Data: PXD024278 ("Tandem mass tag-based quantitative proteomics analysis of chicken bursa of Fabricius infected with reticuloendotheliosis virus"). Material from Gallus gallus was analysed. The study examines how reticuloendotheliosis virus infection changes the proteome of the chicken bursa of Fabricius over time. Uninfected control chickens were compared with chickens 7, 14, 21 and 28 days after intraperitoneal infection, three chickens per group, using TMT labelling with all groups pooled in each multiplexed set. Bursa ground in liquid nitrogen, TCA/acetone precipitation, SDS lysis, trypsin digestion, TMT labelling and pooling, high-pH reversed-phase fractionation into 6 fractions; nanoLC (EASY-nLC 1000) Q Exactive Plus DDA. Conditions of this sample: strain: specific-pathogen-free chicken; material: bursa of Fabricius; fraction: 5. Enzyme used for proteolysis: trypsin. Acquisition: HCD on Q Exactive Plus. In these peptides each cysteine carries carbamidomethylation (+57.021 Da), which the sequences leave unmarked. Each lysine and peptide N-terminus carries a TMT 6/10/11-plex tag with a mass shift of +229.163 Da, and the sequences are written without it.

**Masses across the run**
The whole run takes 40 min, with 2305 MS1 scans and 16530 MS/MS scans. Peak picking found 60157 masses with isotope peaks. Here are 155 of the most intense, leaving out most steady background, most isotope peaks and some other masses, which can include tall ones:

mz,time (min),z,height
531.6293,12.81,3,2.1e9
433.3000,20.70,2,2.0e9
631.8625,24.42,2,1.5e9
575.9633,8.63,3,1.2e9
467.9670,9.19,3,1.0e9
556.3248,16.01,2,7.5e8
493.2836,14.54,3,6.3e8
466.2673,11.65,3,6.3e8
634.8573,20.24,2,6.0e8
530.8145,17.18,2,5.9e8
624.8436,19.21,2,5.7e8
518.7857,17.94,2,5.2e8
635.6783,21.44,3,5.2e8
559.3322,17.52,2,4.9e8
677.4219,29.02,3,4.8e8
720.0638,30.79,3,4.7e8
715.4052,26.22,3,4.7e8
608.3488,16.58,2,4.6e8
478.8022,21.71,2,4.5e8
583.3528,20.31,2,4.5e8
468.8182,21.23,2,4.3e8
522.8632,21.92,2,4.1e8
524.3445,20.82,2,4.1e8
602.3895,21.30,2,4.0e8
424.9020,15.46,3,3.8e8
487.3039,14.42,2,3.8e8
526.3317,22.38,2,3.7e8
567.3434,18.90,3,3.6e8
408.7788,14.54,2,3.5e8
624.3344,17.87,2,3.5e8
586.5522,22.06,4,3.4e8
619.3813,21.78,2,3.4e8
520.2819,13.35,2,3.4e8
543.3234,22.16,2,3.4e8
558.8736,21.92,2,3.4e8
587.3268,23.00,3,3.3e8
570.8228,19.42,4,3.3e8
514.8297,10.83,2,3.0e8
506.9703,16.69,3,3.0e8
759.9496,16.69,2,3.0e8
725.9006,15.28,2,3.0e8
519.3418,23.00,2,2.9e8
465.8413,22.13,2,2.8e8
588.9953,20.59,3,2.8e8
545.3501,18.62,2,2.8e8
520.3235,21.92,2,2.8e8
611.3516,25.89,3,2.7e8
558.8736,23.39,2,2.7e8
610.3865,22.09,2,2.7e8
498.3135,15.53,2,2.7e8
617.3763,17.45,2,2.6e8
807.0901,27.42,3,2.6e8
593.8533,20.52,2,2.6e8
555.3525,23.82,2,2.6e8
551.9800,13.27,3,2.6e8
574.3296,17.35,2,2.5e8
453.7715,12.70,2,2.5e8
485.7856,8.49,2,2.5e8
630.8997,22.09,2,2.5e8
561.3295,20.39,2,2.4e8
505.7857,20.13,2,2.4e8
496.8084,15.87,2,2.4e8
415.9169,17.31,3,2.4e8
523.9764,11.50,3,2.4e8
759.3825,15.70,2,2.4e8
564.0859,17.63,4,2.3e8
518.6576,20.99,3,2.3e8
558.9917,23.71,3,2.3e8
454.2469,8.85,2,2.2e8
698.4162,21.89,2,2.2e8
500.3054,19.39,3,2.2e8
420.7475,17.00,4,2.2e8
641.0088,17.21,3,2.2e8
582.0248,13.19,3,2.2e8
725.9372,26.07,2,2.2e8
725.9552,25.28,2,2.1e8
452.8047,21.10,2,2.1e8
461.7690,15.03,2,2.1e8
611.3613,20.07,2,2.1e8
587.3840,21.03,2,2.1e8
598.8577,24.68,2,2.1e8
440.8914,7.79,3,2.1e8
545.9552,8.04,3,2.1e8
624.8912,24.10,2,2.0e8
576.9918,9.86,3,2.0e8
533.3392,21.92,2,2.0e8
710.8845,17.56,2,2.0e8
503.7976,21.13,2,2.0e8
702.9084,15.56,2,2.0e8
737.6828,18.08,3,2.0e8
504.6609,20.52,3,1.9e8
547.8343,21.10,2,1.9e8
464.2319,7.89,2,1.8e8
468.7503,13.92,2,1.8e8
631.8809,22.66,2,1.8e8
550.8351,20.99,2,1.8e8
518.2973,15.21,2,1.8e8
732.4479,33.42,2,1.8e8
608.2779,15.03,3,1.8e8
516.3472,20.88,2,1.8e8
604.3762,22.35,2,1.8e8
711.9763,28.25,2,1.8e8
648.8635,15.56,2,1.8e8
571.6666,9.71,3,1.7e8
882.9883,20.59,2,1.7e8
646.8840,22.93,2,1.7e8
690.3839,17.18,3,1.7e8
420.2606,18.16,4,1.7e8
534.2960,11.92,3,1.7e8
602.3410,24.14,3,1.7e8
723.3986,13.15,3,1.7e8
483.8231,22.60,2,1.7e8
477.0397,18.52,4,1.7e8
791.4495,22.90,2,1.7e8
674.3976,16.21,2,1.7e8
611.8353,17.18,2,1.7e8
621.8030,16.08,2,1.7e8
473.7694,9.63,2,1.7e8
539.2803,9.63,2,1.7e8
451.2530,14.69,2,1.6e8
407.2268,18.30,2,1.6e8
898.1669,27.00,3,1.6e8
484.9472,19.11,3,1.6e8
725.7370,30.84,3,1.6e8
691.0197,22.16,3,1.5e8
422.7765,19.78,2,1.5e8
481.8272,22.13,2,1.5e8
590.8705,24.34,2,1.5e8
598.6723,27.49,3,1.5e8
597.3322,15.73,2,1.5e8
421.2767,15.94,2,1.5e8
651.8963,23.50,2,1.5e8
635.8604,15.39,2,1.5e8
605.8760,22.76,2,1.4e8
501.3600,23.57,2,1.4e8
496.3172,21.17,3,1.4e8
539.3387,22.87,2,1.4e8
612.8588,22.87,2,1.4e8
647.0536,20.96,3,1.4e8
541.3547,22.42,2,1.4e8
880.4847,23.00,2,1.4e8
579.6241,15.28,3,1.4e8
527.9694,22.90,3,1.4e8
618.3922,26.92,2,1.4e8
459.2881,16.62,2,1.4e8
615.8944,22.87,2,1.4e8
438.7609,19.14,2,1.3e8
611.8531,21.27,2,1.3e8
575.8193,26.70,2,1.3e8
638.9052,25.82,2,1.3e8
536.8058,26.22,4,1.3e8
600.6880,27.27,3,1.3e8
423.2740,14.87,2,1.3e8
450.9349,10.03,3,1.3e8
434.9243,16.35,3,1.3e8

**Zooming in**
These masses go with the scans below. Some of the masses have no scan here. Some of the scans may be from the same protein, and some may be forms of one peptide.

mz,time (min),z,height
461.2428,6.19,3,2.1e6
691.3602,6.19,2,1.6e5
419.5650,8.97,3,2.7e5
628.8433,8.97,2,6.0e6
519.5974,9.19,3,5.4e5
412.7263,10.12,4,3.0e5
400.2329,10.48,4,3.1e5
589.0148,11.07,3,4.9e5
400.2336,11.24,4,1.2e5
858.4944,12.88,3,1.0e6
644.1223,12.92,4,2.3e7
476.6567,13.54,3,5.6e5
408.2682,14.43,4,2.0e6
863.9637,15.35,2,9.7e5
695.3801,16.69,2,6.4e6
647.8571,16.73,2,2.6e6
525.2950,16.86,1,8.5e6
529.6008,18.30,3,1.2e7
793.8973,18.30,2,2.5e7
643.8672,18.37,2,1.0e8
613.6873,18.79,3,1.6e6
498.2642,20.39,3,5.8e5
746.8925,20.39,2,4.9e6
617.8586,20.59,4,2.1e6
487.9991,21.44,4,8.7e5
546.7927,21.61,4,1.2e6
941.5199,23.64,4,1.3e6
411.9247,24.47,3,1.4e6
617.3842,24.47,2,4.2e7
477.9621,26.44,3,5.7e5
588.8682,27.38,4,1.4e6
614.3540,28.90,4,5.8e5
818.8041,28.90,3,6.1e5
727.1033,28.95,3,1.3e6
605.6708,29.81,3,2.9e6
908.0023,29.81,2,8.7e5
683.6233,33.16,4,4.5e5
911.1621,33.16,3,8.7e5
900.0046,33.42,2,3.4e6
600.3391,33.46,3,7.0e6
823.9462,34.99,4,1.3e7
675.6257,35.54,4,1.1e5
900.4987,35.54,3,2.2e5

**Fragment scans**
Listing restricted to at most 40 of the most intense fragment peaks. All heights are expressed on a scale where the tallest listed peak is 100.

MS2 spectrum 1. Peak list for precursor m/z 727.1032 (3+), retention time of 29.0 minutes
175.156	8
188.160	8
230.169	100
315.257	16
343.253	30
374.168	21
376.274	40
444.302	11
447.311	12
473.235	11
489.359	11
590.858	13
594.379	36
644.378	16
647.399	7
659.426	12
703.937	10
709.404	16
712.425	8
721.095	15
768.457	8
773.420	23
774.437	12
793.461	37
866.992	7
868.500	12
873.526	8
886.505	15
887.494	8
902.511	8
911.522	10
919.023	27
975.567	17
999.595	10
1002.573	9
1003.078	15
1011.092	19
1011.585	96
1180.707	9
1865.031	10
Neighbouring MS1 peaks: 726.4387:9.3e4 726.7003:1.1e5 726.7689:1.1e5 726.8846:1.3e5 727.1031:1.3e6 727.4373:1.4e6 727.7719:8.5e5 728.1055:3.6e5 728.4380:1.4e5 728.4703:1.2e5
Peaks accounted for: cleaved tag at 230.17; a1 at 315.26; b1 at 343.25; y1 at 376.27; b2 at 444.30; y2 at 447.31; y6 2+ at 590.86; y3 at 594.38; b4 at 644.38; y7 2+ at 647.40; y8 2+ at 703.94; y4 at 709.40; precursor-H2O 3+ at 721.10; y9 2+ at 768.46; b5 at 773.42; b10 2+ at 793.46; b11 2+ at 866.99; y11 2+ at 868.50; b6 at 886.51; b12 2+ at 902.51; y12 2+ at 919.02; b7 at 999.60; y6 at 1180.71
Best candidate: LTAEELLNKDFAK 99%
From: non-specific serine/threonine protein kinase (AAK1, A0A8V0Z2Z3)

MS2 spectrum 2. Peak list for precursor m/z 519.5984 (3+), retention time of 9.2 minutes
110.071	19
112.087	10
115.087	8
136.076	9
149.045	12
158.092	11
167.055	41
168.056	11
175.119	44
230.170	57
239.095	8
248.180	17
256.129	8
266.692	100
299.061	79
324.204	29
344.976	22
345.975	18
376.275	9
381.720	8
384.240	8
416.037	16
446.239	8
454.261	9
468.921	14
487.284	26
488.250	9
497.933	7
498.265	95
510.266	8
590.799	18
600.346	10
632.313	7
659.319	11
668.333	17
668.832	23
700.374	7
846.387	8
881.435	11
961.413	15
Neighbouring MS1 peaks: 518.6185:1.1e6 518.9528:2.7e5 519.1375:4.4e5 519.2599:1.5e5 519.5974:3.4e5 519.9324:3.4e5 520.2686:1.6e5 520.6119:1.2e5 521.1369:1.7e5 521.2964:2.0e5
Peaks accounted for: R-NH3 immonium at 112.09; y1-NH3 at 158.09; y1 at 175.12; cleaved tag at 230.17; y2 2+ at 266.69; y3 2+ at 324.20; y4 2+ at 381.72; y5 2+ at 446.24; y6-NH3 2+ at 488.25; precursor-CH4SO 3+ at 498.27; y8 2+ at 590.80; b6-CH4SO at 846.39; b7-CH4SO at 961.41
Best candidate: M[+15.9949]GMTEDDKR 90%; alternatively MGM[+15.9949]TEDDKR 5%
From: Vav guanine nucleotide exchange factor 2 (VAV2, A0A8V1AAH7)

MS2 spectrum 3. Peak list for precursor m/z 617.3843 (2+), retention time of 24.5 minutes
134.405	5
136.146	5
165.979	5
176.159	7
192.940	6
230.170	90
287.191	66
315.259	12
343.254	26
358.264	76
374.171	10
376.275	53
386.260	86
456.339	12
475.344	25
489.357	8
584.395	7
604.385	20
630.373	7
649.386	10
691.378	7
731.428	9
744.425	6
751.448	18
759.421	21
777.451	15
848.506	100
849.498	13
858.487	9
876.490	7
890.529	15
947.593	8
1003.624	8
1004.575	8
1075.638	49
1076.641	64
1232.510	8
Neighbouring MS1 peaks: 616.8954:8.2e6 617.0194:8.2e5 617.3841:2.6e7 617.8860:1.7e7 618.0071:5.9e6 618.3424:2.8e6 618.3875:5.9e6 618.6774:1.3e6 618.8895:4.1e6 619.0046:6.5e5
Peaks accounted for: cleaved tag at 230.17; b1 at 287.19; a2 at 358.26; int PFE at 374.17; y1 at 376.28; b2 at 386.26; y2 at 475.34; y3 at 604.39; b4 at 630.37; a5 at 731.43; y4 at 751.45; b5 at 759.42; y5 at 848.51; b6 at 858.49
Best candidate: GVPFEVK 99%
From: Aminoacyl tRNA synthetase complex interacting multifunctional protein 1 (AIMP1, A0A8V0XU23)

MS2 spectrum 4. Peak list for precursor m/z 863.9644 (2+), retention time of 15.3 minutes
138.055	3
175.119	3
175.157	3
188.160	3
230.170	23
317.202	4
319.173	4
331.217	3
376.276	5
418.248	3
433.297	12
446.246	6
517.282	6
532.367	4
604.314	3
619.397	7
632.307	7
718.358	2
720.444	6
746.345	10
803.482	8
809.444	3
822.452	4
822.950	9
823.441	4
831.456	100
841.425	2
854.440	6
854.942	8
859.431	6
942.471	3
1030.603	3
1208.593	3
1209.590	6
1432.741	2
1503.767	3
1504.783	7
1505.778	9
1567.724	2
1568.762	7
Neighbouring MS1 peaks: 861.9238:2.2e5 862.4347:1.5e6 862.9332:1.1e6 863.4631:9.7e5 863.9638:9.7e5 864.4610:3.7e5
Peaks accounted for: cleaved tag at 230.17; b1 at 317.20; y1 at 376.28; a2 at 418.25; y2 at 433.30; b2 at 446.25; y3 at 532.37; a4 at 604.31; y4 at 619.40; b4 at 632.31; a5 at 718.36; y5 at 720.44; b5 at 746.35; y6-CH4SO at 803.48; precursor-CH4SO 2+ at 831.46; b6-H2O at 841.43; precursor-NH3 2+ at 854.94; b6 at 859.43; b7-CH4SO at 942.47; y8-CH4SO at 1030.60
Best candidate: SEGENIM[+15.9949]TSVGK picked at isotope +1 90%
From: Coatomer subunit delta (ARCN1, Q5ZL57)

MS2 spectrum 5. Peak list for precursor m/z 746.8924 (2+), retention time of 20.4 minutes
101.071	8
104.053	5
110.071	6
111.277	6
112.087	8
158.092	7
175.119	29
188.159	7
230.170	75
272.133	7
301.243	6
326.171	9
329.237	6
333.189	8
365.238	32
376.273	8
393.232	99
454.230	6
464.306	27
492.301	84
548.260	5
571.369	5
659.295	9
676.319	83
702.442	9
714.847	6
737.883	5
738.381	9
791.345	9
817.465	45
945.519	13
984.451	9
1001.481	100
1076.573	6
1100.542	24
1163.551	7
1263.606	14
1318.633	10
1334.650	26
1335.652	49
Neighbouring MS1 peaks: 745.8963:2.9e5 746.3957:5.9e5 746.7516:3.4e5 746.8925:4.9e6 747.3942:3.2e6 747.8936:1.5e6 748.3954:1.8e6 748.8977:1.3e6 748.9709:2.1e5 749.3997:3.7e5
Peaks accounted for: Q immonium at 101.07; M immonium at 104.05; R-NH3 immonium at 112.09; y1-NH3 at 158.09; y1 at 175.12; cleaved tag at 230.17; y2-NH3 at 272.13; int PLD at 326.17; a1 at 365.24; b1 at 393.23; int PLDQ at 454.23; a2 at 464.31; b2 at 492.30; y4 at 548.26; y5-NH3 at 659.30; y5 at 676.32; b4 at 702.44; precursor-H2O 2+ at 737.88; precursor-NH3 2+ at 738.38; y6 at 791.35; b5 at 817.47; b6 at 945.52; y8-NH3 at 984.45; y8 at 1001.48; b7 at 1076.57; y9 at 1100.54
Best candidate: YVPLDQMQNR 99%
From: Aminoacyl tRNA synthetase complex interacting multifunctional protein 1 (AIMP1, A0A8V0XU23)

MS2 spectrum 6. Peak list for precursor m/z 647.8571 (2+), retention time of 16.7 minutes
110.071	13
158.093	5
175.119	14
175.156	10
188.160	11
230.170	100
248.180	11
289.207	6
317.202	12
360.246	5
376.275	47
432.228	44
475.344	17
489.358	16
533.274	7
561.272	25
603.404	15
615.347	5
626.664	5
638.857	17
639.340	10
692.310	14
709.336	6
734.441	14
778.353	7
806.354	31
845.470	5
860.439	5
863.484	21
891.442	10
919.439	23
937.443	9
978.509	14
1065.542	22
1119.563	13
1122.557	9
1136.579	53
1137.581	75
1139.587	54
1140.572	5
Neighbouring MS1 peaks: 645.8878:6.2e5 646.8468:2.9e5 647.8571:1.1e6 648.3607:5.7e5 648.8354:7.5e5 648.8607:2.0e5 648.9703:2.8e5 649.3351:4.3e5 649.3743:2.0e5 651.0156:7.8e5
Peaks accounted for: cleaved tag at 230.17; a1 at 289.21; b1 at 317.20; y1 at 376.28; b2 at 432.23; y2 at 489.36; a3 at 533.27; b3 at 561.27; y3 at 603.40; precursor-H2O 2+ at 638.86; precursor-NH3 2+ at 639.34; b4 at 692.31; y4 at 734.44; b5 at 806.35; y5-H2O at 845.47; y5 at 863.48; a6 at 891.44; b6 at 919.44; y6 at 978.51
Best candidate: SDEMNLK 99%
From: Myosin light polypeptide 6 (MYL6, P02607)

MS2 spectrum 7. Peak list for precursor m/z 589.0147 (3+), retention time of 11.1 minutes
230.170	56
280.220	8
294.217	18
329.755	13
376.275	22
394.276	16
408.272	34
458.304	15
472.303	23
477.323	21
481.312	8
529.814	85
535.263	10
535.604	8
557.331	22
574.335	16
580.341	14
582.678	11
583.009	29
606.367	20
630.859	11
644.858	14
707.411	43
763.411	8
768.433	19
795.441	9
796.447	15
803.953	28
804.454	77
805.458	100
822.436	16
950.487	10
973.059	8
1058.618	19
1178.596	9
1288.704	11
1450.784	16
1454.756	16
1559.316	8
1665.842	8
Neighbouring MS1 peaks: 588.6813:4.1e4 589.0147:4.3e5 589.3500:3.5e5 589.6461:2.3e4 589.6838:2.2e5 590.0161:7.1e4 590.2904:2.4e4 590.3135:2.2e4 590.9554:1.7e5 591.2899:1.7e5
Peaks accounted for: cleaved tag at 230.17; b1 2+ at 294.22; y1 at 376.28; b3 2+ at 408.27; b4 2+ at 472.30; y2 at 477.32; b5 2+ at 529.81; b6 2+ at 580.34; precursor-H2O 3+ at 583.01; y3 at 606.37; b7 2+ at 644.86; y4 at 707.41; y5 at 822.44; y6 at 950.49; b5 at 1058.62; y8 at 1178.60; b7 at 1288.70
Best candidate: KVEQDTETK 99%
From: Insulin-like growth factor 2 mRNA-binding protein 1 (IGF2BP1, O42254)

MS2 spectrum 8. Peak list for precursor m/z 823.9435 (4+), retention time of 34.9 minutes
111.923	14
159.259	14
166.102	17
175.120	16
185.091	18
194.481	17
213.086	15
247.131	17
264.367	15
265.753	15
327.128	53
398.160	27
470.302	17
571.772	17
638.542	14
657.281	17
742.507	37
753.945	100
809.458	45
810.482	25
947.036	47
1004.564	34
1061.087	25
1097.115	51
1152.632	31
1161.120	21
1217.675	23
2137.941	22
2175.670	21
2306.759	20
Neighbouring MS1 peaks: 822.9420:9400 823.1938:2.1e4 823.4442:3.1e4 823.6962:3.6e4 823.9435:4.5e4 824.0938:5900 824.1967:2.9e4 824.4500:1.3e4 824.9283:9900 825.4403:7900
Peaks accounted for: -
Best candidate: none found

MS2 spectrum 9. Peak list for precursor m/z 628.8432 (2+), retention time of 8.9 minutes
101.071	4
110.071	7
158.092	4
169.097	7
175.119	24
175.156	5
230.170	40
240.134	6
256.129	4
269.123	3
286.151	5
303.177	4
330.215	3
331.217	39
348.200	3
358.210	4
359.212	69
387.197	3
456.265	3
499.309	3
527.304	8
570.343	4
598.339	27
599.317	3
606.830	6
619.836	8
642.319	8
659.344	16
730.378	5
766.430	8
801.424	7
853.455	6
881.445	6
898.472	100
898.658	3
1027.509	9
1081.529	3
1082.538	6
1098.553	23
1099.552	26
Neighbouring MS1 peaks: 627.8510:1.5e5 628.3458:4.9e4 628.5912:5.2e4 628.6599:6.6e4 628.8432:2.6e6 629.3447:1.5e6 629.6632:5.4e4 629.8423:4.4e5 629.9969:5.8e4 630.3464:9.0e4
Peaks accounted for: Q immonium at 101.07; y1-NH3 at 158.09; int PA at 169.10; y1 at 175.12; cleaved tag at 230.17; int PAA at 240.13; int PAS at 256.13; y2-NH3 at 286.15; y2 at 303.18; a1 at 331.22; b1 at 359.21; y3-NH3 at 387.20; b2 at 456.27; a3 at 499.31; b3 at 527.30; a4 at 570.34; b4 at 598.34; precursor-H2O 2+ at 619.84; y6-NH3 at 642.32; y6 at 659.34; y7 at 730.38; b6 at 766.43; y8 at 801.42; b7 at 853.46; y9-NH3 at 881.45; y9 at 898.47
Best candidate: EPAAPASTQR 99%
From: LIM and SH3 domain protein 1 (LASP1, A0A8V1AAK7)

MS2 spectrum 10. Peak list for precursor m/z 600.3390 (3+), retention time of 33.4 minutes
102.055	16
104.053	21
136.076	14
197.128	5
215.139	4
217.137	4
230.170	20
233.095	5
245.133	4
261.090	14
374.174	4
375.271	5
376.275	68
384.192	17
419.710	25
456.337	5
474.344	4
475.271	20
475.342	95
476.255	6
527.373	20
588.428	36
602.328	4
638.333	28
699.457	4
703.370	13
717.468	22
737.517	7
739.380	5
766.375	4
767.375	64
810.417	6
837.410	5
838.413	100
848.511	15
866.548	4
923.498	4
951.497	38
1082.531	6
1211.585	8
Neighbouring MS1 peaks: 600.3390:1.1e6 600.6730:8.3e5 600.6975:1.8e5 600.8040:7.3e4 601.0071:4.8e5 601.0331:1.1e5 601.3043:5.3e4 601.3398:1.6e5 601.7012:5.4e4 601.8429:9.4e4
Peaks accounted for: E immonium at 102.06; M immonium at 104.05; Y immonium at 136.08; int LM-CO at 217.14; cleaved tag at 230.17; int ME-CO at 233.10; int LM at 245.13; int ME at 261.09; int LME at 374.17; y1 at 376.28; b3 at 475.27; y2 at 475.34; y3 at 588.43; b4 at 638.33; y4-H2O at 699.46; y4 at 717.47; a5 at 739.38; b5 at 767.38; a6 at 810.42; b6 at 838.41; y5 at 848.51; a7 at 923.50; b7 at 951.50; b8 at 1082.53; b9 at 1211.59
Best candidate: SSAYEALMEIVK 99%
From: Karyopherin subunit beta 1 (KPNB1, A0A8V0ZYK5)

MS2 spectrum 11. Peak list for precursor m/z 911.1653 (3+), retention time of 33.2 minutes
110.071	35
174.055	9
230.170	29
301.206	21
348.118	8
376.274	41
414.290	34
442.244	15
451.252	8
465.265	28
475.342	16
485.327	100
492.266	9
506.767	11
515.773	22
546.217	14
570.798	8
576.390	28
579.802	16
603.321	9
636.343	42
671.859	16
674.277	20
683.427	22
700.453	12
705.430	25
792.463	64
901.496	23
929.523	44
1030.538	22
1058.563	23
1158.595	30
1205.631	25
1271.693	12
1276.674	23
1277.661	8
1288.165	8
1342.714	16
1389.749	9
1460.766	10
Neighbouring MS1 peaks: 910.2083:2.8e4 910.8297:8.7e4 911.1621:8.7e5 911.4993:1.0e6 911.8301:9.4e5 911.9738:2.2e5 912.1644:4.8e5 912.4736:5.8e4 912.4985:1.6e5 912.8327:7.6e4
Peaks accounted for: H immonium at 110.07; cleaved tag at 230.17; b1 at 301.21; int W[+31.9898]E at 348.12; y1 at 376.27; b2 at 414.29; y6 2+ at 465.27; y2 at 475.34; b3 at 485.33; int PTW[+31.9898]E at 546.22; y3 at 576.39; y8 2+ at 603.32; int PTW[+31.9898]EQ at 674.28; b5 at 683.43; y4 at 705.43; y5 at 792.46; b6 at 901.50; y6 at 929.52; b7 at 1030.54; y7 at 1058.56; b8 at 1158.60; y8 at 1205.63; y9 at 1276.67; b10 at 1342.71; y10 at 1389.75
Best candidate: ALAPTW[+31.9898]EQLALAFEHSETVK 90%
From: Thioredoxin domain-containing protein 5 (RCJMB04_24o2, Q5ZIM7)

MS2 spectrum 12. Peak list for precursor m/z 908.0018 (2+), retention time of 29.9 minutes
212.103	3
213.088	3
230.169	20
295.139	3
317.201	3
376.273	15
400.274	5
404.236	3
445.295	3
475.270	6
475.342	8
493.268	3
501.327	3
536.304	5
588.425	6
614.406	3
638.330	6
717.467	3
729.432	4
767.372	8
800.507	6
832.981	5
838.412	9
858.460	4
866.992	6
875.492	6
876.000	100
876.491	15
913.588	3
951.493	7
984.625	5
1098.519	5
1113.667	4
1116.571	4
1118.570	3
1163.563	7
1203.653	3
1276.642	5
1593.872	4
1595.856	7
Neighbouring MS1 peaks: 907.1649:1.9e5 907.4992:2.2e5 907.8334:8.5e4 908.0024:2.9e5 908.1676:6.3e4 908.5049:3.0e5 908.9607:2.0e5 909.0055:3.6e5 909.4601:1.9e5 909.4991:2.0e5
Relative to scan 10, the neutral mass is about 15.99 Da heavier. Recurring here: that scan's b4, b5, b6, b7, y1, y2, y3 and y4. Shifted by that mass: scan 10's b8 to 1098.52.
Peaks accounted for: cleaved tag at 230.17; b1 at 317.20; y1 at 376.27; b2 at 404.24; b3 at 475.27; y2 at 475.34; y3 at 588.43; b4 at 638.33; y4 at 717.47; b5 at 767.37; y5-CH4SO at 800.51; b6 at 838.41; precursor-CH4SO 2+ at 876.00; y6-CH4SO at 913.59; b7 at 951.49; y7-CH4SO at 984.63; b8 at 1098.52; y8-CH4SO at 1113.67
Best candidate: SSAYEALM[+15.9949]EIVK 99%
From: Karyopherin subunit beta 1 (KPNB1, A0A8V0ZYK5)

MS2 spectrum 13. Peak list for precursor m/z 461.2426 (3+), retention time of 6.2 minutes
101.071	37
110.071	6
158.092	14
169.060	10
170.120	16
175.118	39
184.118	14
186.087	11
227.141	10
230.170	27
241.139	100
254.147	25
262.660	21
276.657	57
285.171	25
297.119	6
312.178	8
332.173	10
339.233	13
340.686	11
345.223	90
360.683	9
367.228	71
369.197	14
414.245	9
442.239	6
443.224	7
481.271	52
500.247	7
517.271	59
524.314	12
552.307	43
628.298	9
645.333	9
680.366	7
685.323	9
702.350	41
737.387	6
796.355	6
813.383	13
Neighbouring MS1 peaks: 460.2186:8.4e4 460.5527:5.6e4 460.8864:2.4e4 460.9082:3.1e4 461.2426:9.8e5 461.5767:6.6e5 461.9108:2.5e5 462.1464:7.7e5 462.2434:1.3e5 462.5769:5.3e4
Peaks accounted for: Q immonium at 101.07; H immonium at 110.07; y1-NH3 at 158.09; y1 at 175.12; b1 2+ at 184.12; int NA at 186.09; cleaved tag at 230.17; b2 2+ at 241.14; b3 2+ at 276.66; b4-NH3 2+ at 332.17; a1 at 339.23; b4 2+ at 340.69; y3 at 345.22; b5-NH3 2+ at 360.68; b1 at 367.23; b5 2+ at 369.20; y4-H2O at 442.24; y4-NH3 at 443.22; b2 at 481.27; y5-NH3 at 500.25; y5 at 517.27; a3 at 524.31; b3 at 552.31; y6-NH3 at 628.30; y6 at 645.33; b4 at 680.37; y7-NH3 at 685.32; y7 at 702.35; b5 at 737.39; y8-NH3 at 813.38
Best candidate: HNAQGQGN[+0.9840]GLR 98%
From: Protein phosphatase 1A (PPM1A, A0A8V0YY86)

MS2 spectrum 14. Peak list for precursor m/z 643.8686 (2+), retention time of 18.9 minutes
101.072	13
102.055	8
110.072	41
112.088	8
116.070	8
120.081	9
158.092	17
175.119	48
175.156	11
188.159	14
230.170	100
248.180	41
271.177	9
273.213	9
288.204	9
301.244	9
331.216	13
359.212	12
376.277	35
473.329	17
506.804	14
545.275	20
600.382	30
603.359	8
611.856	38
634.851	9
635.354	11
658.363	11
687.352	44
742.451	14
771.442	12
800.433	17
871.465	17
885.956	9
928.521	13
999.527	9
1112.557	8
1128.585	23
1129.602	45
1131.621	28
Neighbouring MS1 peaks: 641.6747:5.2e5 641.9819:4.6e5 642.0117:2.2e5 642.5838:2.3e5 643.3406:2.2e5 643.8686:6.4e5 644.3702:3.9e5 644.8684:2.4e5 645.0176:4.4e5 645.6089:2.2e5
Peaks accounted for: Q immonium at 101.07; E immonium at 102.06; R-NH3 immonium at 112.09; y1-NH3 at 158.09; y1 at 175.12; cleaved tag at 230.17; y2-NH3 at 271.18; y2 at 288.20; a1 at 331.22; b1 at 359.21; y5 at 600.38; precursor-NH3 2+ at 635.35; b4 at 687.35; b5 at 800.43; b6 at 871.47; y8 at 928.52; b7 at 999.53
Best candidate: ENVN[+0.9840]LAQIR 90%; alternatively EN[+0.9840]VNLAQIR 5%
From: Coatomer subunit delta (ARCN1, Q5ZL57)

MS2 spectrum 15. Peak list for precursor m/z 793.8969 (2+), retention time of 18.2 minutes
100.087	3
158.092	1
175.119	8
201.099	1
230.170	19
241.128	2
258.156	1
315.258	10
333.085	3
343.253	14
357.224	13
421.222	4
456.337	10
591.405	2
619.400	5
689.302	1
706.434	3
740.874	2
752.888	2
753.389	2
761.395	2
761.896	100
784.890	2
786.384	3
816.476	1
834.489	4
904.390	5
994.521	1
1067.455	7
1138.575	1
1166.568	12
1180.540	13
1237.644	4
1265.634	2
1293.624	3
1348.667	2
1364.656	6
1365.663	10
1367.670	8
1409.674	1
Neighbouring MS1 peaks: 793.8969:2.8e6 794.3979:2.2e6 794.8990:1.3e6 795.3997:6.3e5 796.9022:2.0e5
Peaks accounted for: y1-NH3 at 158.09; y1 at 175.12; cleaved tag at 230.17; y2-CH4SO at 258.16; a1 at 315.26; int CGD at 333.09; b1 at 343.25; y3-CH4SO at 357.22; y3 at 421.22; b2 at 456.34; a3 at 591.41; b3 at 619.40; y6-CH4SO at 689.30; b4 at 706.43; precursor-CH4SO 2+ at 761.90; precursor-H2O 2+ at 784.89; b5-H2O at 816.48; b5 at 834.49; y8-CH4SO at 904.39; b6 at 994.52; y9-CH4SO at 1067.46; a8 at 1138.58; b8 at 1166.57; y10-CH4SO at 1180.54; a9 at 1237.64; b9 at 1265.63; b10-CH4SO at 1348.67
Best candidate: ILYSQCGDVM[+15.9949]R 99%
From: Myosin light polypeptide 6 (MYL6, P02607)

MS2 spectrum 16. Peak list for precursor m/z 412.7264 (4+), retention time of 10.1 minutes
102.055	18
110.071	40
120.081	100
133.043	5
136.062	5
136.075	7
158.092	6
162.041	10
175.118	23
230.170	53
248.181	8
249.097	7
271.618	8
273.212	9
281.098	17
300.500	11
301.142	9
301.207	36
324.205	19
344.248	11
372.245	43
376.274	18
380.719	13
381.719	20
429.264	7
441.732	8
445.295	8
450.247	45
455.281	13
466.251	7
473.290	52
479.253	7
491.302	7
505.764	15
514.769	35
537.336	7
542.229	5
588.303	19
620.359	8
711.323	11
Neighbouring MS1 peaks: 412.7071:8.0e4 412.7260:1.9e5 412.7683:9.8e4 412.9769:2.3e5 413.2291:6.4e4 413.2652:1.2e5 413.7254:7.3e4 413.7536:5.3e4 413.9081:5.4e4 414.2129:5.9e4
Peaks accounted for: E immonium at 102.06; H immonium at 110.07; F immonium at 120.08; cleaved tag at 230.17; a1 at 273.21; y5 3+ at 300.50; b1 at 301.21; y3 2+ at 324.21; a2 at 344.25; b2 at 372.25; y1 at 376.27; y4 2+ at 381.72; y5-NH3 2+ at 441.73; a3 at 445.30; y5 2+ at 450.25; b3-H2O at 455.28; b3 at 473.29; y2 at 491.30; y6-H2O 2+ at 505.76; y6 2+ at 514.77; y7 2+ at 588.30; b4 at 620.36
Best candidate: AATFEHDRDK 99%
From: Nephrocystin-3 (NPHP3, A0A8V0Z9P8)

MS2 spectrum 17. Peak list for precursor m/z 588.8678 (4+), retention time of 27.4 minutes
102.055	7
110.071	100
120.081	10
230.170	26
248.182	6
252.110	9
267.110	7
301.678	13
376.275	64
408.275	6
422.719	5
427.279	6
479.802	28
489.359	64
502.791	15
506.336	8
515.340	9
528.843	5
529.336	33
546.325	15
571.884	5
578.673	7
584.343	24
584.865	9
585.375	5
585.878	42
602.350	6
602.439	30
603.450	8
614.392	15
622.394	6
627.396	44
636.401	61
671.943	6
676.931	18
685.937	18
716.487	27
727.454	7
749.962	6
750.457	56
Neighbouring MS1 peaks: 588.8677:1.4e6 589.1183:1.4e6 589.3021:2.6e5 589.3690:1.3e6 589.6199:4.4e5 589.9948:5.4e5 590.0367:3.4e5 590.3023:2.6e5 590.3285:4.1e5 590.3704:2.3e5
Peaks accounted for: E immonium at 102.06; H immonium at 110.07; cleaved tag at 230.17; int HN at 252.11; int EH at 267.11; y1 at 376.28; y5 2+ at 427.28; b4 2+ at 479.80; y2 at 489.36; b5 2+ at 529.34; b10 3+ at 546.33; b11 3+ at 584.34; b6 2+ at 585.88; y3 at 602.44; b7-H2O 2+ at 627.40; b7 2+ at 636.40; b8-H2O 2+ at 676.93; b8 2+ at 685.94; y4 at 716.49; b9 2+ at 750.46
Best candidate: EKLEVLTVEHNLLK 99%
From: Toll like receptor 21 (TLR21, A0A8V0ZKW5)

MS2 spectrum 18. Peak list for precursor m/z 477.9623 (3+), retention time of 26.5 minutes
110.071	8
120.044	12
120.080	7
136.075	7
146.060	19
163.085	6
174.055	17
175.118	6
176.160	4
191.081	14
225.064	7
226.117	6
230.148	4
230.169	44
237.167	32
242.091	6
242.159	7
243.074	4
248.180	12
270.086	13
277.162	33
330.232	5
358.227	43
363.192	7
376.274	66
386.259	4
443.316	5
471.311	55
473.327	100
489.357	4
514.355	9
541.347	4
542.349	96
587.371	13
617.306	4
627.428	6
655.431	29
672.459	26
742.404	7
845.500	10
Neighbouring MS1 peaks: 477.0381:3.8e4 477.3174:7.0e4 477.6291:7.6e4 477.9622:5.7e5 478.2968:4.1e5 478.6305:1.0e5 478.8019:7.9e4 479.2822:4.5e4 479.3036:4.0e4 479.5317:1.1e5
Peaks accounted for: -
Best candidate: unknown

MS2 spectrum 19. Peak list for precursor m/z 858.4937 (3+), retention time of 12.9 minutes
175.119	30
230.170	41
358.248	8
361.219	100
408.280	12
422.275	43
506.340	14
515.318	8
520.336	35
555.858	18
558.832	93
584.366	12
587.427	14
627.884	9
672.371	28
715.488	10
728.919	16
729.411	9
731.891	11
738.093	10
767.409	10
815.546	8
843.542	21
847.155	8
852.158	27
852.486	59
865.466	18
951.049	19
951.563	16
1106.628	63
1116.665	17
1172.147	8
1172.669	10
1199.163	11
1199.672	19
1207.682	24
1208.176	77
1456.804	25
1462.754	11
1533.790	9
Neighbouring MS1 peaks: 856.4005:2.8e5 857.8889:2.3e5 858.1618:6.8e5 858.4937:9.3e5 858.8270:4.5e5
Peaks accounted for: y1 at 175.12; cleaved tag at 230.17; b2 2+ at 358.25; y3 at 361.22; b3 2+ at 422.28; y7 2+ at 515.32; b5 2+ at 520.34; b6 2+ at 555.86; y8 2+ at 558.83; b7 2+ at 584.37; b1 at 587.43; b8 2+ at 627.88; y6 at 672.37; b2 at 715.49; b10 2+ at 728.92; y12 2+ at 731.89; y13 2+ at 767.41; a3 at 815.55; b3 at 843.54; precursor-H2O 3+ at 852.16; precursor-NH3 3+ at 852.49; y15 2+ at 865.47; b12 2+ at 951.05; b15 2+ at 1106.63; y8 at 1116.67; b17 2+ at 1199.67; b10 at 1456.80; y12 at 1462.75; y13 at 1533.79
Best candidate: KQQPVAGSSDSKPVDVSR picked at isotope +1 99%
From: Aminoacyl tRNA synthetase complex interacting multifunctional protein 1 (AIMP1, A0A8V0XU23)

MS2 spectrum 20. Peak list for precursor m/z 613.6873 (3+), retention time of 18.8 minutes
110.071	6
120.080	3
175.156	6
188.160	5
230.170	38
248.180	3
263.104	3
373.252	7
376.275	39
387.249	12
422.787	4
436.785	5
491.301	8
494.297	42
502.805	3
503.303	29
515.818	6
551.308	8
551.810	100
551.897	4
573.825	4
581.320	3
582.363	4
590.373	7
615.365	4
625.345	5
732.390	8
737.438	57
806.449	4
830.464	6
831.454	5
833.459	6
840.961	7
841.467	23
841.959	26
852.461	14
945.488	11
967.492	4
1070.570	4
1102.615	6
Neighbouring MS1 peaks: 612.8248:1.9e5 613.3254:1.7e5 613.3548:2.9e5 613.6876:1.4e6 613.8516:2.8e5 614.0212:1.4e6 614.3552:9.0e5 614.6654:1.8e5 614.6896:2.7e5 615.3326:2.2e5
Peaks accounted for: F immonium at 120.08; cleaved tag at 230.17; int N[+0.9840]F at 263.10; y1 at 376.28; b3 2+ at 387.25; b4 2+ at 436.79; y2 at 491.30; b5 2+ at 494.30; b6 2+ at 551.81; y3 at 590.37; b7 2+ at 625.35; b9 2+ at 732.39; y4 at 737.44; y5 at 852.46; y6 at 967.49; b6 at 1102.62
Best candidate: GKEVDN[+0.9840]FVDK 99%
From: Coatomer subunit delta (ARCN1, Q5ZL57)

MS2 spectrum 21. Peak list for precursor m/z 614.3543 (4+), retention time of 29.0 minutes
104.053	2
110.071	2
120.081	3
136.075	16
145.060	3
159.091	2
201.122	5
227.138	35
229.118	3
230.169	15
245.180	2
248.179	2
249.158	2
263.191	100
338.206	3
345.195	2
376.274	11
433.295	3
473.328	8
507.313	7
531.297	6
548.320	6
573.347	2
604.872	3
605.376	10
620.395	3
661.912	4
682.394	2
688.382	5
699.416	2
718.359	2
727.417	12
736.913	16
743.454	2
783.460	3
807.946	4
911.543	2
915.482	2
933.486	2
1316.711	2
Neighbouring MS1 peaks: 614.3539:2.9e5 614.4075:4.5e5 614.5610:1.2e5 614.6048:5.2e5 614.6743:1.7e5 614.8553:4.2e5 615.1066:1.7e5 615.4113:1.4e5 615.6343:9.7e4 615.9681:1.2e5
Peaks accounted for: M immonium at 104.05; W immonium at 159.09; cleaved tag at 230.17; y2 2+ at 245.18; b1 at 345.20; y1 at 376.27; b3 at 531.30; y9 2+ at 688.38; a5 at 699.42; b5 at 727.42; y10 2+ at 736.91; y12 2+ at 807.95; b7 at 911.54
Best candidate: DSVPVIAAPSMWTRPQIK 99%
From: Golgi resident protein GCP60 (ACBD3, A0A8V0YUV6)

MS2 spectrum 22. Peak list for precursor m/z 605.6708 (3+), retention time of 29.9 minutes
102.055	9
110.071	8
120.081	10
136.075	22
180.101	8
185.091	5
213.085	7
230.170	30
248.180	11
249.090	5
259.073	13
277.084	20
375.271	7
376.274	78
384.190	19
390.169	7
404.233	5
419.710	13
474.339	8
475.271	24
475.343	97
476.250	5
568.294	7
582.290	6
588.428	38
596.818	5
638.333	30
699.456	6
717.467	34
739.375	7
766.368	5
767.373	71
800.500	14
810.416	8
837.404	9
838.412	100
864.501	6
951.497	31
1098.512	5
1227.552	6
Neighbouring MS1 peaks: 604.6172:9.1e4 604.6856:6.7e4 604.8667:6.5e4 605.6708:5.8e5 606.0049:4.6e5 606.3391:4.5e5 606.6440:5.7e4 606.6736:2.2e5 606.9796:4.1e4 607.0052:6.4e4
The same neutral mass as scan 12, in a different charge state and at about the same time. Shared peaks include that scan's b4, b5, b6, b7, y1, y2, y3 and y4.
Peaks accounted for: E immonium at 102.06; Y immonium at 136.08; cleaved tag at 230.17; int M[+15.9949]E-CO at 249.09; int M[+15.9949]E-H2O at 259.07; int M[+15.9949]E at 277.08; y1 at 376.27; int LM[+15.9949]E at 390.17; b2 at 404.23; b3 at 475.27; y2 at 475.34; y3 at 588.43; b4 at 638.33; y4-H2O at 699.46; y4 at 717.47; a5 at 739.38; b5 at 767.37; y5-CH4SO at 800.50; a6 at 810.42; b6 at 838.41; y5 at 864.50; b7 at 951.50
Best candidate: SSAYEALM[+15.9949]EIVK 99%
From: Karyopherin subunit beta 1 (KPNB1, A0A8V0ZYK5)

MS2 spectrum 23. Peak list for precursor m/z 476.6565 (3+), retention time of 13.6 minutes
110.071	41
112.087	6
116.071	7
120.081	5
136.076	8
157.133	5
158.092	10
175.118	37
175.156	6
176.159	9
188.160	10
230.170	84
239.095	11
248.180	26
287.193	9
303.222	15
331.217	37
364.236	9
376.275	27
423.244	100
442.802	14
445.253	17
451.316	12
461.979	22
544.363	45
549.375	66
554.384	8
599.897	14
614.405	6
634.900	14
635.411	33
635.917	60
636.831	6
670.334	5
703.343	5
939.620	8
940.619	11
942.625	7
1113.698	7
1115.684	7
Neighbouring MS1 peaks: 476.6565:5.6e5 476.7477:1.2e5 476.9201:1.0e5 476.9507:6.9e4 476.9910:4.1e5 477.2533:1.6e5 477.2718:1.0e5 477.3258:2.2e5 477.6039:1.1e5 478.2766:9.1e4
Peaks accounted for: cleaved tag at 230.17; a1 at 303.22; b1 at 331.22; y1 at 376.28; b4 2+ at 442.80; y4 2+ at 451.32; y3 at 544.36; y6 2+ at 549.38; int PVK at 554.38
Best candidate: TPVKPAK 90%
From: Unconventional myosin-Va (MYO5A, Q02440)

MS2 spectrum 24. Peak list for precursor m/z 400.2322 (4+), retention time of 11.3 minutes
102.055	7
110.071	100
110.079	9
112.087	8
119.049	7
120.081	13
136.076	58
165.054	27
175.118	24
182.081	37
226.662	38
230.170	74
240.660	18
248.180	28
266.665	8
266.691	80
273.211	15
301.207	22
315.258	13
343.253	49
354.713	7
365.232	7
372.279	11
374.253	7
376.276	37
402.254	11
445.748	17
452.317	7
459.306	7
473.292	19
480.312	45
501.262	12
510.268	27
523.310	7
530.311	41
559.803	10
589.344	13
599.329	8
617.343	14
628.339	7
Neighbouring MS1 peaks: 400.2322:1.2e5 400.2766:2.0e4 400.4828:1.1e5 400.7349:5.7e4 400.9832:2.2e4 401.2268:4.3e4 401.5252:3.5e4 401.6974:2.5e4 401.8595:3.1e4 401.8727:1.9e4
Peaks accounted for: E immonium at 102.06; H immonium at 110.07; R-NH3 immonium at 112.09; y1 at 175.12; cleaved tag at 230.17; b2 2+ at 240.66; y2 2+ at 266.69; a1 at 315.26; b1 at 343.25; b4 2+ at 354.71; y5 2+ at 445.75; a2 at 452.32; int DK at 473.29; b2 at 480.31; y6-H2O 2+ at 501.26; y6 2+ at 510.27; y7 2+ at 559.80
Best candidate: LHVENEDKR 99%
From: Coatomer subunit delta (ARCN1, Q5ZL57)

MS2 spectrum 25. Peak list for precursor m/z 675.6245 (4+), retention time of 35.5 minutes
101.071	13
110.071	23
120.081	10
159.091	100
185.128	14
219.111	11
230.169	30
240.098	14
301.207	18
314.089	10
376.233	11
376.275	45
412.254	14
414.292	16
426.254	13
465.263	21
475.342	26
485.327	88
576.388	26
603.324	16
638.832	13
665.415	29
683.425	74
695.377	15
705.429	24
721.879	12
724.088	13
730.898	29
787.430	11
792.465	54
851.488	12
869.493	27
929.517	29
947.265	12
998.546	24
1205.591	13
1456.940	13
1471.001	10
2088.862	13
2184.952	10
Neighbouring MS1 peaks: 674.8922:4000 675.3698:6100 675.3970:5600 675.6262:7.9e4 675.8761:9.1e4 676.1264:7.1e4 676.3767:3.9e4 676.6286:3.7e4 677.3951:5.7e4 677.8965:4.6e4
Against scan 11, this peptide measures about 32.01 Da lighter. Recurring here: that scan's y1, y2, y3, y4, y5, y6, y6 2+ and y8 2+. Moved by the same mass: that scan's b6 to 869.49, b7 to 998.55.
Peaks accounted for: Q immonium at 101.07; H immonium at 110.07; F immonium at 120.08; W immonium at 159.09; int LA at 185.13; int AF at 219.11; cleaved tag at 230.17; b1 at 301.21; y1 at 376.28; b2 at 414.29; y6 2+ at 465.26; y2 at 475.34; b3 at 485.33; y3 at 576.39; y8 2+ at 603.32; y9 2+ at 638.83; b5-H2O at 665.42; b5 at 683.43; y10 2+ at 695.38; y4 at 705.43; y11 2+ at 730.90; y12 2+ at 787.43; y5 at 792.47; b6 at 869.49; y6 at 929.52; b7 at 998.55
Best candidate: ALAPTWEQLALAFEHSETVK 99%
From: Thioredoxin domain-containing protein 5 (RCJMB04_24o2, Q5ZIM7)

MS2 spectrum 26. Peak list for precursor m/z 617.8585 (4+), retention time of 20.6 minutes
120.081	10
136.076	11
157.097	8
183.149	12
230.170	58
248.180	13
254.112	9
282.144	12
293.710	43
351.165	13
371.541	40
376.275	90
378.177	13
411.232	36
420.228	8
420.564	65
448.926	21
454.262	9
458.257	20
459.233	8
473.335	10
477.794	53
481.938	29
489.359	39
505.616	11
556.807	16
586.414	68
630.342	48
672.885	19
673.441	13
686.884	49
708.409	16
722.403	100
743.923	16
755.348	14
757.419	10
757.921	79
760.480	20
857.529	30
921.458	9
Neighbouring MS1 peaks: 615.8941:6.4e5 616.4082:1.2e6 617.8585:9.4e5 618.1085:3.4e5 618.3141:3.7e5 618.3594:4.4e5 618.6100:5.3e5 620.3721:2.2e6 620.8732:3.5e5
Peaks accounted for: F immonium at 120.08; cleaved tag at 230.17; int PPS at 282.14; y3 2+ at 293.71; b6 3+ at 371.54; y1 at 376.28; b5 2+ at 378.18; b7 3+ at 420.56; b2 at 454.26; b8 3+ at 458.26; y7 2+ at 477.79; b9 3+ at 481.94; y2 at 489.36; b10 3+ at 505.62; b6 2+ at 556.81; y3 at 586.41; b7 2+ at 630.34; y4 at 673.44; b8 2+ at 686.88; b9 2+ at 722.40; b5 at 755.35; b10 2+ at 757.92; y5 at 760.48; y6 at 857.53
Best candidate: SHEGDKFIAAPPSSPLK 99%
From: CCR4-NOT transcription complex subunit 10 (CNOT10, Q5ZIW2)

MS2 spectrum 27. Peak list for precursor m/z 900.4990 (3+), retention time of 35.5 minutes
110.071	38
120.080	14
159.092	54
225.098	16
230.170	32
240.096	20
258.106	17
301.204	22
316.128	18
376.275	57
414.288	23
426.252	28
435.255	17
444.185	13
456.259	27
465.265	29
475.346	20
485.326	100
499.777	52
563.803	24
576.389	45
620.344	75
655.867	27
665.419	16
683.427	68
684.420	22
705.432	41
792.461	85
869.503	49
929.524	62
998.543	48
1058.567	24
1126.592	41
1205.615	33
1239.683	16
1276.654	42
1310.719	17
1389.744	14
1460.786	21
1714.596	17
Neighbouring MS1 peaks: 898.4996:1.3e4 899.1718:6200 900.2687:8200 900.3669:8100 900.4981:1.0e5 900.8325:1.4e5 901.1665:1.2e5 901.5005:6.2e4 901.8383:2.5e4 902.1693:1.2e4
The same neutral mass as scan 25, in a different charge state and at about the same time. Recurring here: scan 25's b7, y1, y2, y3, y4, y5, y6 and y6 2+.
Peaks accounted for: H immonium at 110.07; F immonium at 120.08; W immonium at 159.09; int HS at 225.10; cleaved tag at 230.17; int EQ-H2O at 240.10; int EQ at 258.11; b1 at 301.20; int WE at 316.13; y1 at 376.28; b2 at 414.29; int WEQ at 444.19; y6-H2O 2+ at 456.26; y6 2+ at 465.27; y2 at 475.35; b3 at 485.33; y3 at 576.39; b5-H2O at 665.42; b5 at 683.43; y4 at 705.43; y5 at 792.46; b6 at 869.50; y6 at 929.52; b7 at 998.54; y7 at 1058.57; b8 at 1126.59; y8 at 1205.62; b9 at 1239.68; y9 at 1276.65; b10 at 1310.72; y10 at 1389.74; y11 at 1460.79
Best candidate: ALAPTWEQLALAFEHSETVK 99%
From: Thioredoxin domain-containing protein 5 (RCJMB04_24o2, Q5ZIM7)

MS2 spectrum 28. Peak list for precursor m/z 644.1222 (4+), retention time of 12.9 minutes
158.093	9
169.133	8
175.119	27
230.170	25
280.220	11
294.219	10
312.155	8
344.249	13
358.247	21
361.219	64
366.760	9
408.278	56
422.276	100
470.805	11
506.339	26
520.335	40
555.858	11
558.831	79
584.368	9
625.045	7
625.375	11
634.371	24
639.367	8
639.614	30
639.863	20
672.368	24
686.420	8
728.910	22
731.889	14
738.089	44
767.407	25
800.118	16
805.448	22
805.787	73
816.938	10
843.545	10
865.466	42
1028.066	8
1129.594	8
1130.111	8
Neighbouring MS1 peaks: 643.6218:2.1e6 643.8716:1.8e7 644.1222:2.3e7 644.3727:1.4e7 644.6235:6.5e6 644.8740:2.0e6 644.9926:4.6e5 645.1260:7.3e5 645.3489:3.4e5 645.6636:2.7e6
Peaks accounted for: y1-NH3 at 158.09; y1 at 175.12; cleaved tag at 230.17; b1 2+ at 294.22; int PVD at 312.16; b2 2+ at 358.25; y3 at 361.22; b3 2+ at 422.28; b4 2+ at 470.81; b5 2+ at 520.34; b6 2+ at 555.86; y8 2+ at 558.83; b7 2+ at 584.37; b12 3+ at 634.37; precursor-H2O 4+ at 639.37; precursor-NH3 4+ at 639.61; precursor-NH3 4+ iso1 at 639.86; y6 at 672.37; b10 2+ at 728.91; y12 2+ at 731.89; b15 3+ at 738.09; y13 2+ at 767.41; b17 3+ at 800.12; y14 2+ at 816.94; b3 at 843.55; y15 2+ at 865.47
Best candidate: KQQPVAGSSDSKPVDVSR picked at isotope +1 99%
From: Aminoacyl tRNA synthetase complex interacting multifunctional protein 1 (AIMP1, A0A8V0XU23)

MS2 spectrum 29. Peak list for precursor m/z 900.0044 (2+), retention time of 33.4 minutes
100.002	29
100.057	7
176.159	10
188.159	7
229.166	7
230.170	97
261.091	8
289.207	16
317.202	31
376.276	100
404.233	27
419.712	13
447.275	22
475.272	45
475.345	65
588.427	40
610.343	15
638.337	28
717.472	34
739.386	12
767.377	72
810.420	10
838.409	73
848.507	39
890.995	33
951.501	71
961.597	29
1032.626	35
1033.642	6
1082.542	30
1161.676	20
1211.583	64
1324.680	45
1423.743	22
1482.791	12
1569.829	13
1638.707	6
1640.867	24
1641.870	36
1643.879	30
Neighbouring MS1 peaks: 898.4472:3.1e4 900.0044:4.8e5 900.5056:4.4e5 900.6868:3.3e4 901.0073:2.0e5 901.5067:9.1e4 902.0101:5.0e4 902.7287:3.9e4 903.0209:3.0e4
Same neutral mass as scan 10, at another charge and at about the same time. Recurring here: that scan's b7, b8, b9, y1, y2, y3, y4 and y5.
Peaks accounted for: cleaved tag at 230.17; int ME at 261.09; a1 at 289.21; b1 at 317.20; y1 at 376.28; b2 at 404.23; a3 at 447.28; b3 at 475.27; y2 at 475.35; y3 at 588.43; a4 at 610.34; b4 at 638.34; y4 at 717.47; a5 at 739.39; b5 at 767.38; a6 at 810.42; b6 at 838.41; y5 at 848.51; precursor-H2O 2+ at 891.00; b7 at 951.50; y6 at 961.60; y7 at 1032.63; b8 at 1082.54; y8 at 1161.68; b9 at 1211.58; b10 at 1324.68; b11 at 1423.74; y11 at 1482.79
Best candidate: SSAYEALMEIVK 99%
From: Karyopherin subunit beta 1 (KPNB1, A0A8V0ZYK5)

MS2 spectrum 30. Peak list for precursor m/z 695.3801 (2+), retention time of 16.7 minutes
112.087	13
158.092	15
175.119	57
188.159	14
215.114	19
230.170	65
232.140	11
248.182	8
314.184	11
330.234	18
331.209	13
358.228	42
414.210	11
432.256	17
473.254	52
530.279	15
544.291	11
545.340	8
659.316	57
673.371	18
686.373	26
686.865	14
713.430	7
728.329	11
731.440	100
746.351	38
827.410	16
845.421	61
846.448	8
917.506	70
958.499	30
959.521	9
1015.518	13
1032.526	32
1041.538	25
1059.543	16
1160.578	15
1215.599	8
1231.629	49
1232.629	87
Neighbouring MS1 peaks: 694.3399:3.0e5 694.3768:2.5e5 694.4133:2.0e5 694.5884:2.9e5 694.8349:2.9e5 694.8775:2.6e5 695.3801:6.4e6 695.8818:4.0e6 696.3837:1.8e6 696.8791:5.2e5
Peaks accounted for: R-NH3 immonium at 112.09; y1-NH3 at 158.09; y1 at 175.12; y2-NH3 at 215.11; cleaved tag at 230.17; y2 at 232.14; y3-NH3 at 314.18; a1 at 330.23; y3 at 331.21; b1 at 358.23; y4 at 432.26; b2 at 473.25; b3 at 544.29; y5 at 545.34; b4 at 659.32; precursor-H2O 2+ at 686.37; precursor-NH3 2+ at 686.87; y7-H2O at 713.43; y7 at 731.44; b5 at 746.35; b6-H2O at 827.41; b6 at 845.42; y9 at 917.51; b7 at 958.50; y10 at 1032.53; b8-H2O at 1041.54; b8 at 1059.54
Best candidate: QDADSVITVGR 99%
From: Golgi resident protein GCP60 (ACBD3, A0A8V0YUV6)

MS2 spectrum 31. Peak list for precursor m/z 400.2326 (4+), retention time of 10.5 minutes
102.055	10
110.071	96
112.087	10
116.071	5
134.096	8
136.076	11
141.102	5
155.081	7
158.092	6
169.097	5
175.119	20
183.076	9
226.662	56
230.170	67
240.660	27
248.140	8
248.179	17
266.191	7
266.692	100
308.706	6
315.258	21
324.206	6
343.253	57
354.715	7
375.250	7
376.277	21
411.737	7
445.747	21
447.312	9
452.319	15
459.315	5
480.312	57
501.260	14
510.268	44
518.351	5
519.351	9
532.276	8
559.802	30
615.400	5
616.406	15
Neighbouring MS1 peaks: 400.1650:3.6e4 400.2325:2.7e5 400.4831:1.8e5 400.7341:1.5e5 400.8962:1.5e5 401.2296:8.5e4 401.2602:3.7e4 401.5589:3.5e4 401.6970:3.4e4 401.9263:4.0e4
Same precursor as scan 24. The peaks in common include scan 24's b2, b2 2+, b4 2+, y1, y2 2+, y5 2+, y6 2+ and y7 2+.
Peaks accounted for: E immonium at 102.06; H immonium at 110.07; R-NH3 immonium at 112.09; y1-NH3 at 158.09; y1 at 175.12; cleaved tag at 230.17; b2 2+ at 240.66; y2 2+ at 266.69; a1 at 315.26; y3 2+ at 324.21; b1 at 343.25; b4 2+ at 354.72; b5 2+ at 411.74; y5 2+ at 445.75; a2 at 452.32; b2 at 480.31; y6-H2O 2+ at 501.26; y6 2+ at 510.27; y7 2+ at 559.80
Best candidate: LHVENEDKR 99%
From: Coatomer subunit delta (ARCN1, Q5ZL57)

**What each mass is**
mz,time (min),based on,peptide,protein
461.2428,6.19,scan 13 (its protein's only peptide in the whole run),HNAQGQGN[+0.9840]GLR,PPM1A (rests on one peptide)
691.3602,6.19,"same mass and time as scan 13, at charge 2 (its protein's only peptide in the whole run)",HNAQGQGN[+0.9840]GLR,PPM1A (rests on one peptide)
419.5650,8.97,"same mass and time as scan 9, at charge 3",EPAAPASTQR,LASP1
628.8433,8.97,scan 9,EPAAPASTQR,LASP1
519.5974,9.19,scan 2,M[+15.9949]GMTEDDKR (site uncertain),VAV2
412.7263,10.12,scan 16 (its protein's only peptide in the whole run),AATFEHDRDK,NPHP3 (rests on one peptide)
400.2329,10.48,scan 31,LHVENEDKR,ARCN1
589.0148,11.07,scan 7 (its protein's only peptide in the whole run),KVEQDTETK,IGF2BP1 (rests on one peptide)
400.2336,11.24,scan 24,LHVENEDKR,ARCN1
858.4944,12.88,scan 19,KQQPVAGSSDSKPVDVSR picked at isotope +1,AIMP1
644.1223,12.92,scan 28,KQQPVAGSSDSKPVDVSR picked at isotope +1,AIMP1
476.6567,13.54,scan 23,TPVKPAK,MYO5A
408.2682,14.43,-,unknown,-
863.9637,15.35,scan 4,SEGENIM[+15.9949]TSVGK picked at isotope +1,ARCN1
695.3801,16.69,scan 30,QDADSVITVGR,ACBD3
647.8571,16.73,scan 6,SDEMNLK,MYL6
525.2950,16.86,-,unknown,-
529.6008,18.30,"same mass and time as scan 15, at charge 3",ILYSQCGDVM[+15.9949]R,MYL6
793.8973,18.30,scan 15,ILYSQCGDVM[+15.9949]R,MYL6
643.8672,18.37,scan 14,ENVN[+0.9840]LAQIR (site uncertain),ARCN1
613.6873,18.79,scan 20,GKEVDN[+0.9840]FVDK,ARCN1
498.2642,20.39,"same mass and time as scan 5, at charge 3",YVPLDQMQNR,AIMP1
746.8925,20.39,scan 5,YVPLDQMQNR,AIMP1
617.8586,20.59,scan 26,SHEGDKFIAAPPSSPLK,CNOT10
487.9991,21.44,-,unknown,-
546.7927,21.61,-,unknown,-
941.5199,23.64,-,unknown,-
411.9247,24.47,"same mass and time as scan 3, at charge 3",GVPFEVK,AIMP1
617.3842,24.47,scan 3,GVPFEVK,AIMP1
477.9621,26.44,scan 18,unknown,-
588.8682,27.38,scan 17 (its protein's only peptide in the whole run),EKLEVLTVEHNLLK,TLR21 (rests on one peptide)
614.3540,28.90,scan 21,DSVPVIAAPSMWTRPQIK,ACBD3
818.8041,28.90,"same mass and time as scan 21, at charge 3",DSVPVIAAPSMWTRPQIK,ACBD3
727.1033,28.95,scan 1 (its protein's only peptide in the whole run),LTAEELLNKDFAK,AAK1 (rests on one peptide)
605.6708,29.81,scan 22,SSAYEALM[+15.9949]EIVK,KPNB1
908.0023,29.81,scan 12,SSAYEALM[+15.9949]EIVK,KPNB1
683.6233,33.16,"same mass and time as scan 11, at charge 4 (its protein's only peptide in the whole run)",ALAPTW[+31.9898]EQLALAFEHSETVK,Thioredoxin domain-containing protein 5 (Q5ZIM7) (rests on one peptide)
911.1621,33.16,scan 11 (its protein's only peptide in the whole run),ALAPTW[+31.9898]EQLALAFEHSETVK,Thioredoxin domain-containing protein 5 (Q5ZIM7) (rests on one peptide)
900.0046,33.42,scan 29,SSAYEALMEIVK,KPNB1
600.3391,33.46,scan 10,SSAYEALMEIVK,KPNB1
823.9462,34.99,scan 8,unknown,-
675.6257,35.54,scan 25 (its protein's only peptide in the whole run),ALAPTWEQLALAFEHSETVK,Thioredoxin domain-containing protein 5 (Q5ZIM7) (rests on one peptide)
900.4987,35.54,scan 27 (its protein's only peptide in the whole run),ALAPTWEQLALAFEHSETVK,Thioredoxin domain-containing protein 5 (Q5ZIM7) (rests on one peptide)

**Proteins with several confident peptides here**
- Scans 3, 5, 19 and 28: 3 peptides of Aminoacyl tRNA synthetase complex interacting multifunctional protein 1 (AIMP1, A0A8V0XU23). These scans cover residues 166-183, 225-234 and 319-325 of its 341 residues.
- Scans 4, 14, 20, 24 and 31: 4 peptides of Coatomer subunit delta (ARCN1, Q5ZL57). These scans cover residues 123-131, 232-241, 244-255 and 314-322 of its 510 residues.
- Scans 6 and 15: 2 peptides of Myosin light polypeptide 6 (MYL6, P02607). These scans cover residues 27-37 and 57-63 of its 151 residues.
- Scans 21 and 30: 2 peptides of Golgi resident protein GCP60 (ACBD3, A0A8V0YUV6). These scans cover residues 355-372 and 380-390 of its 519 residues.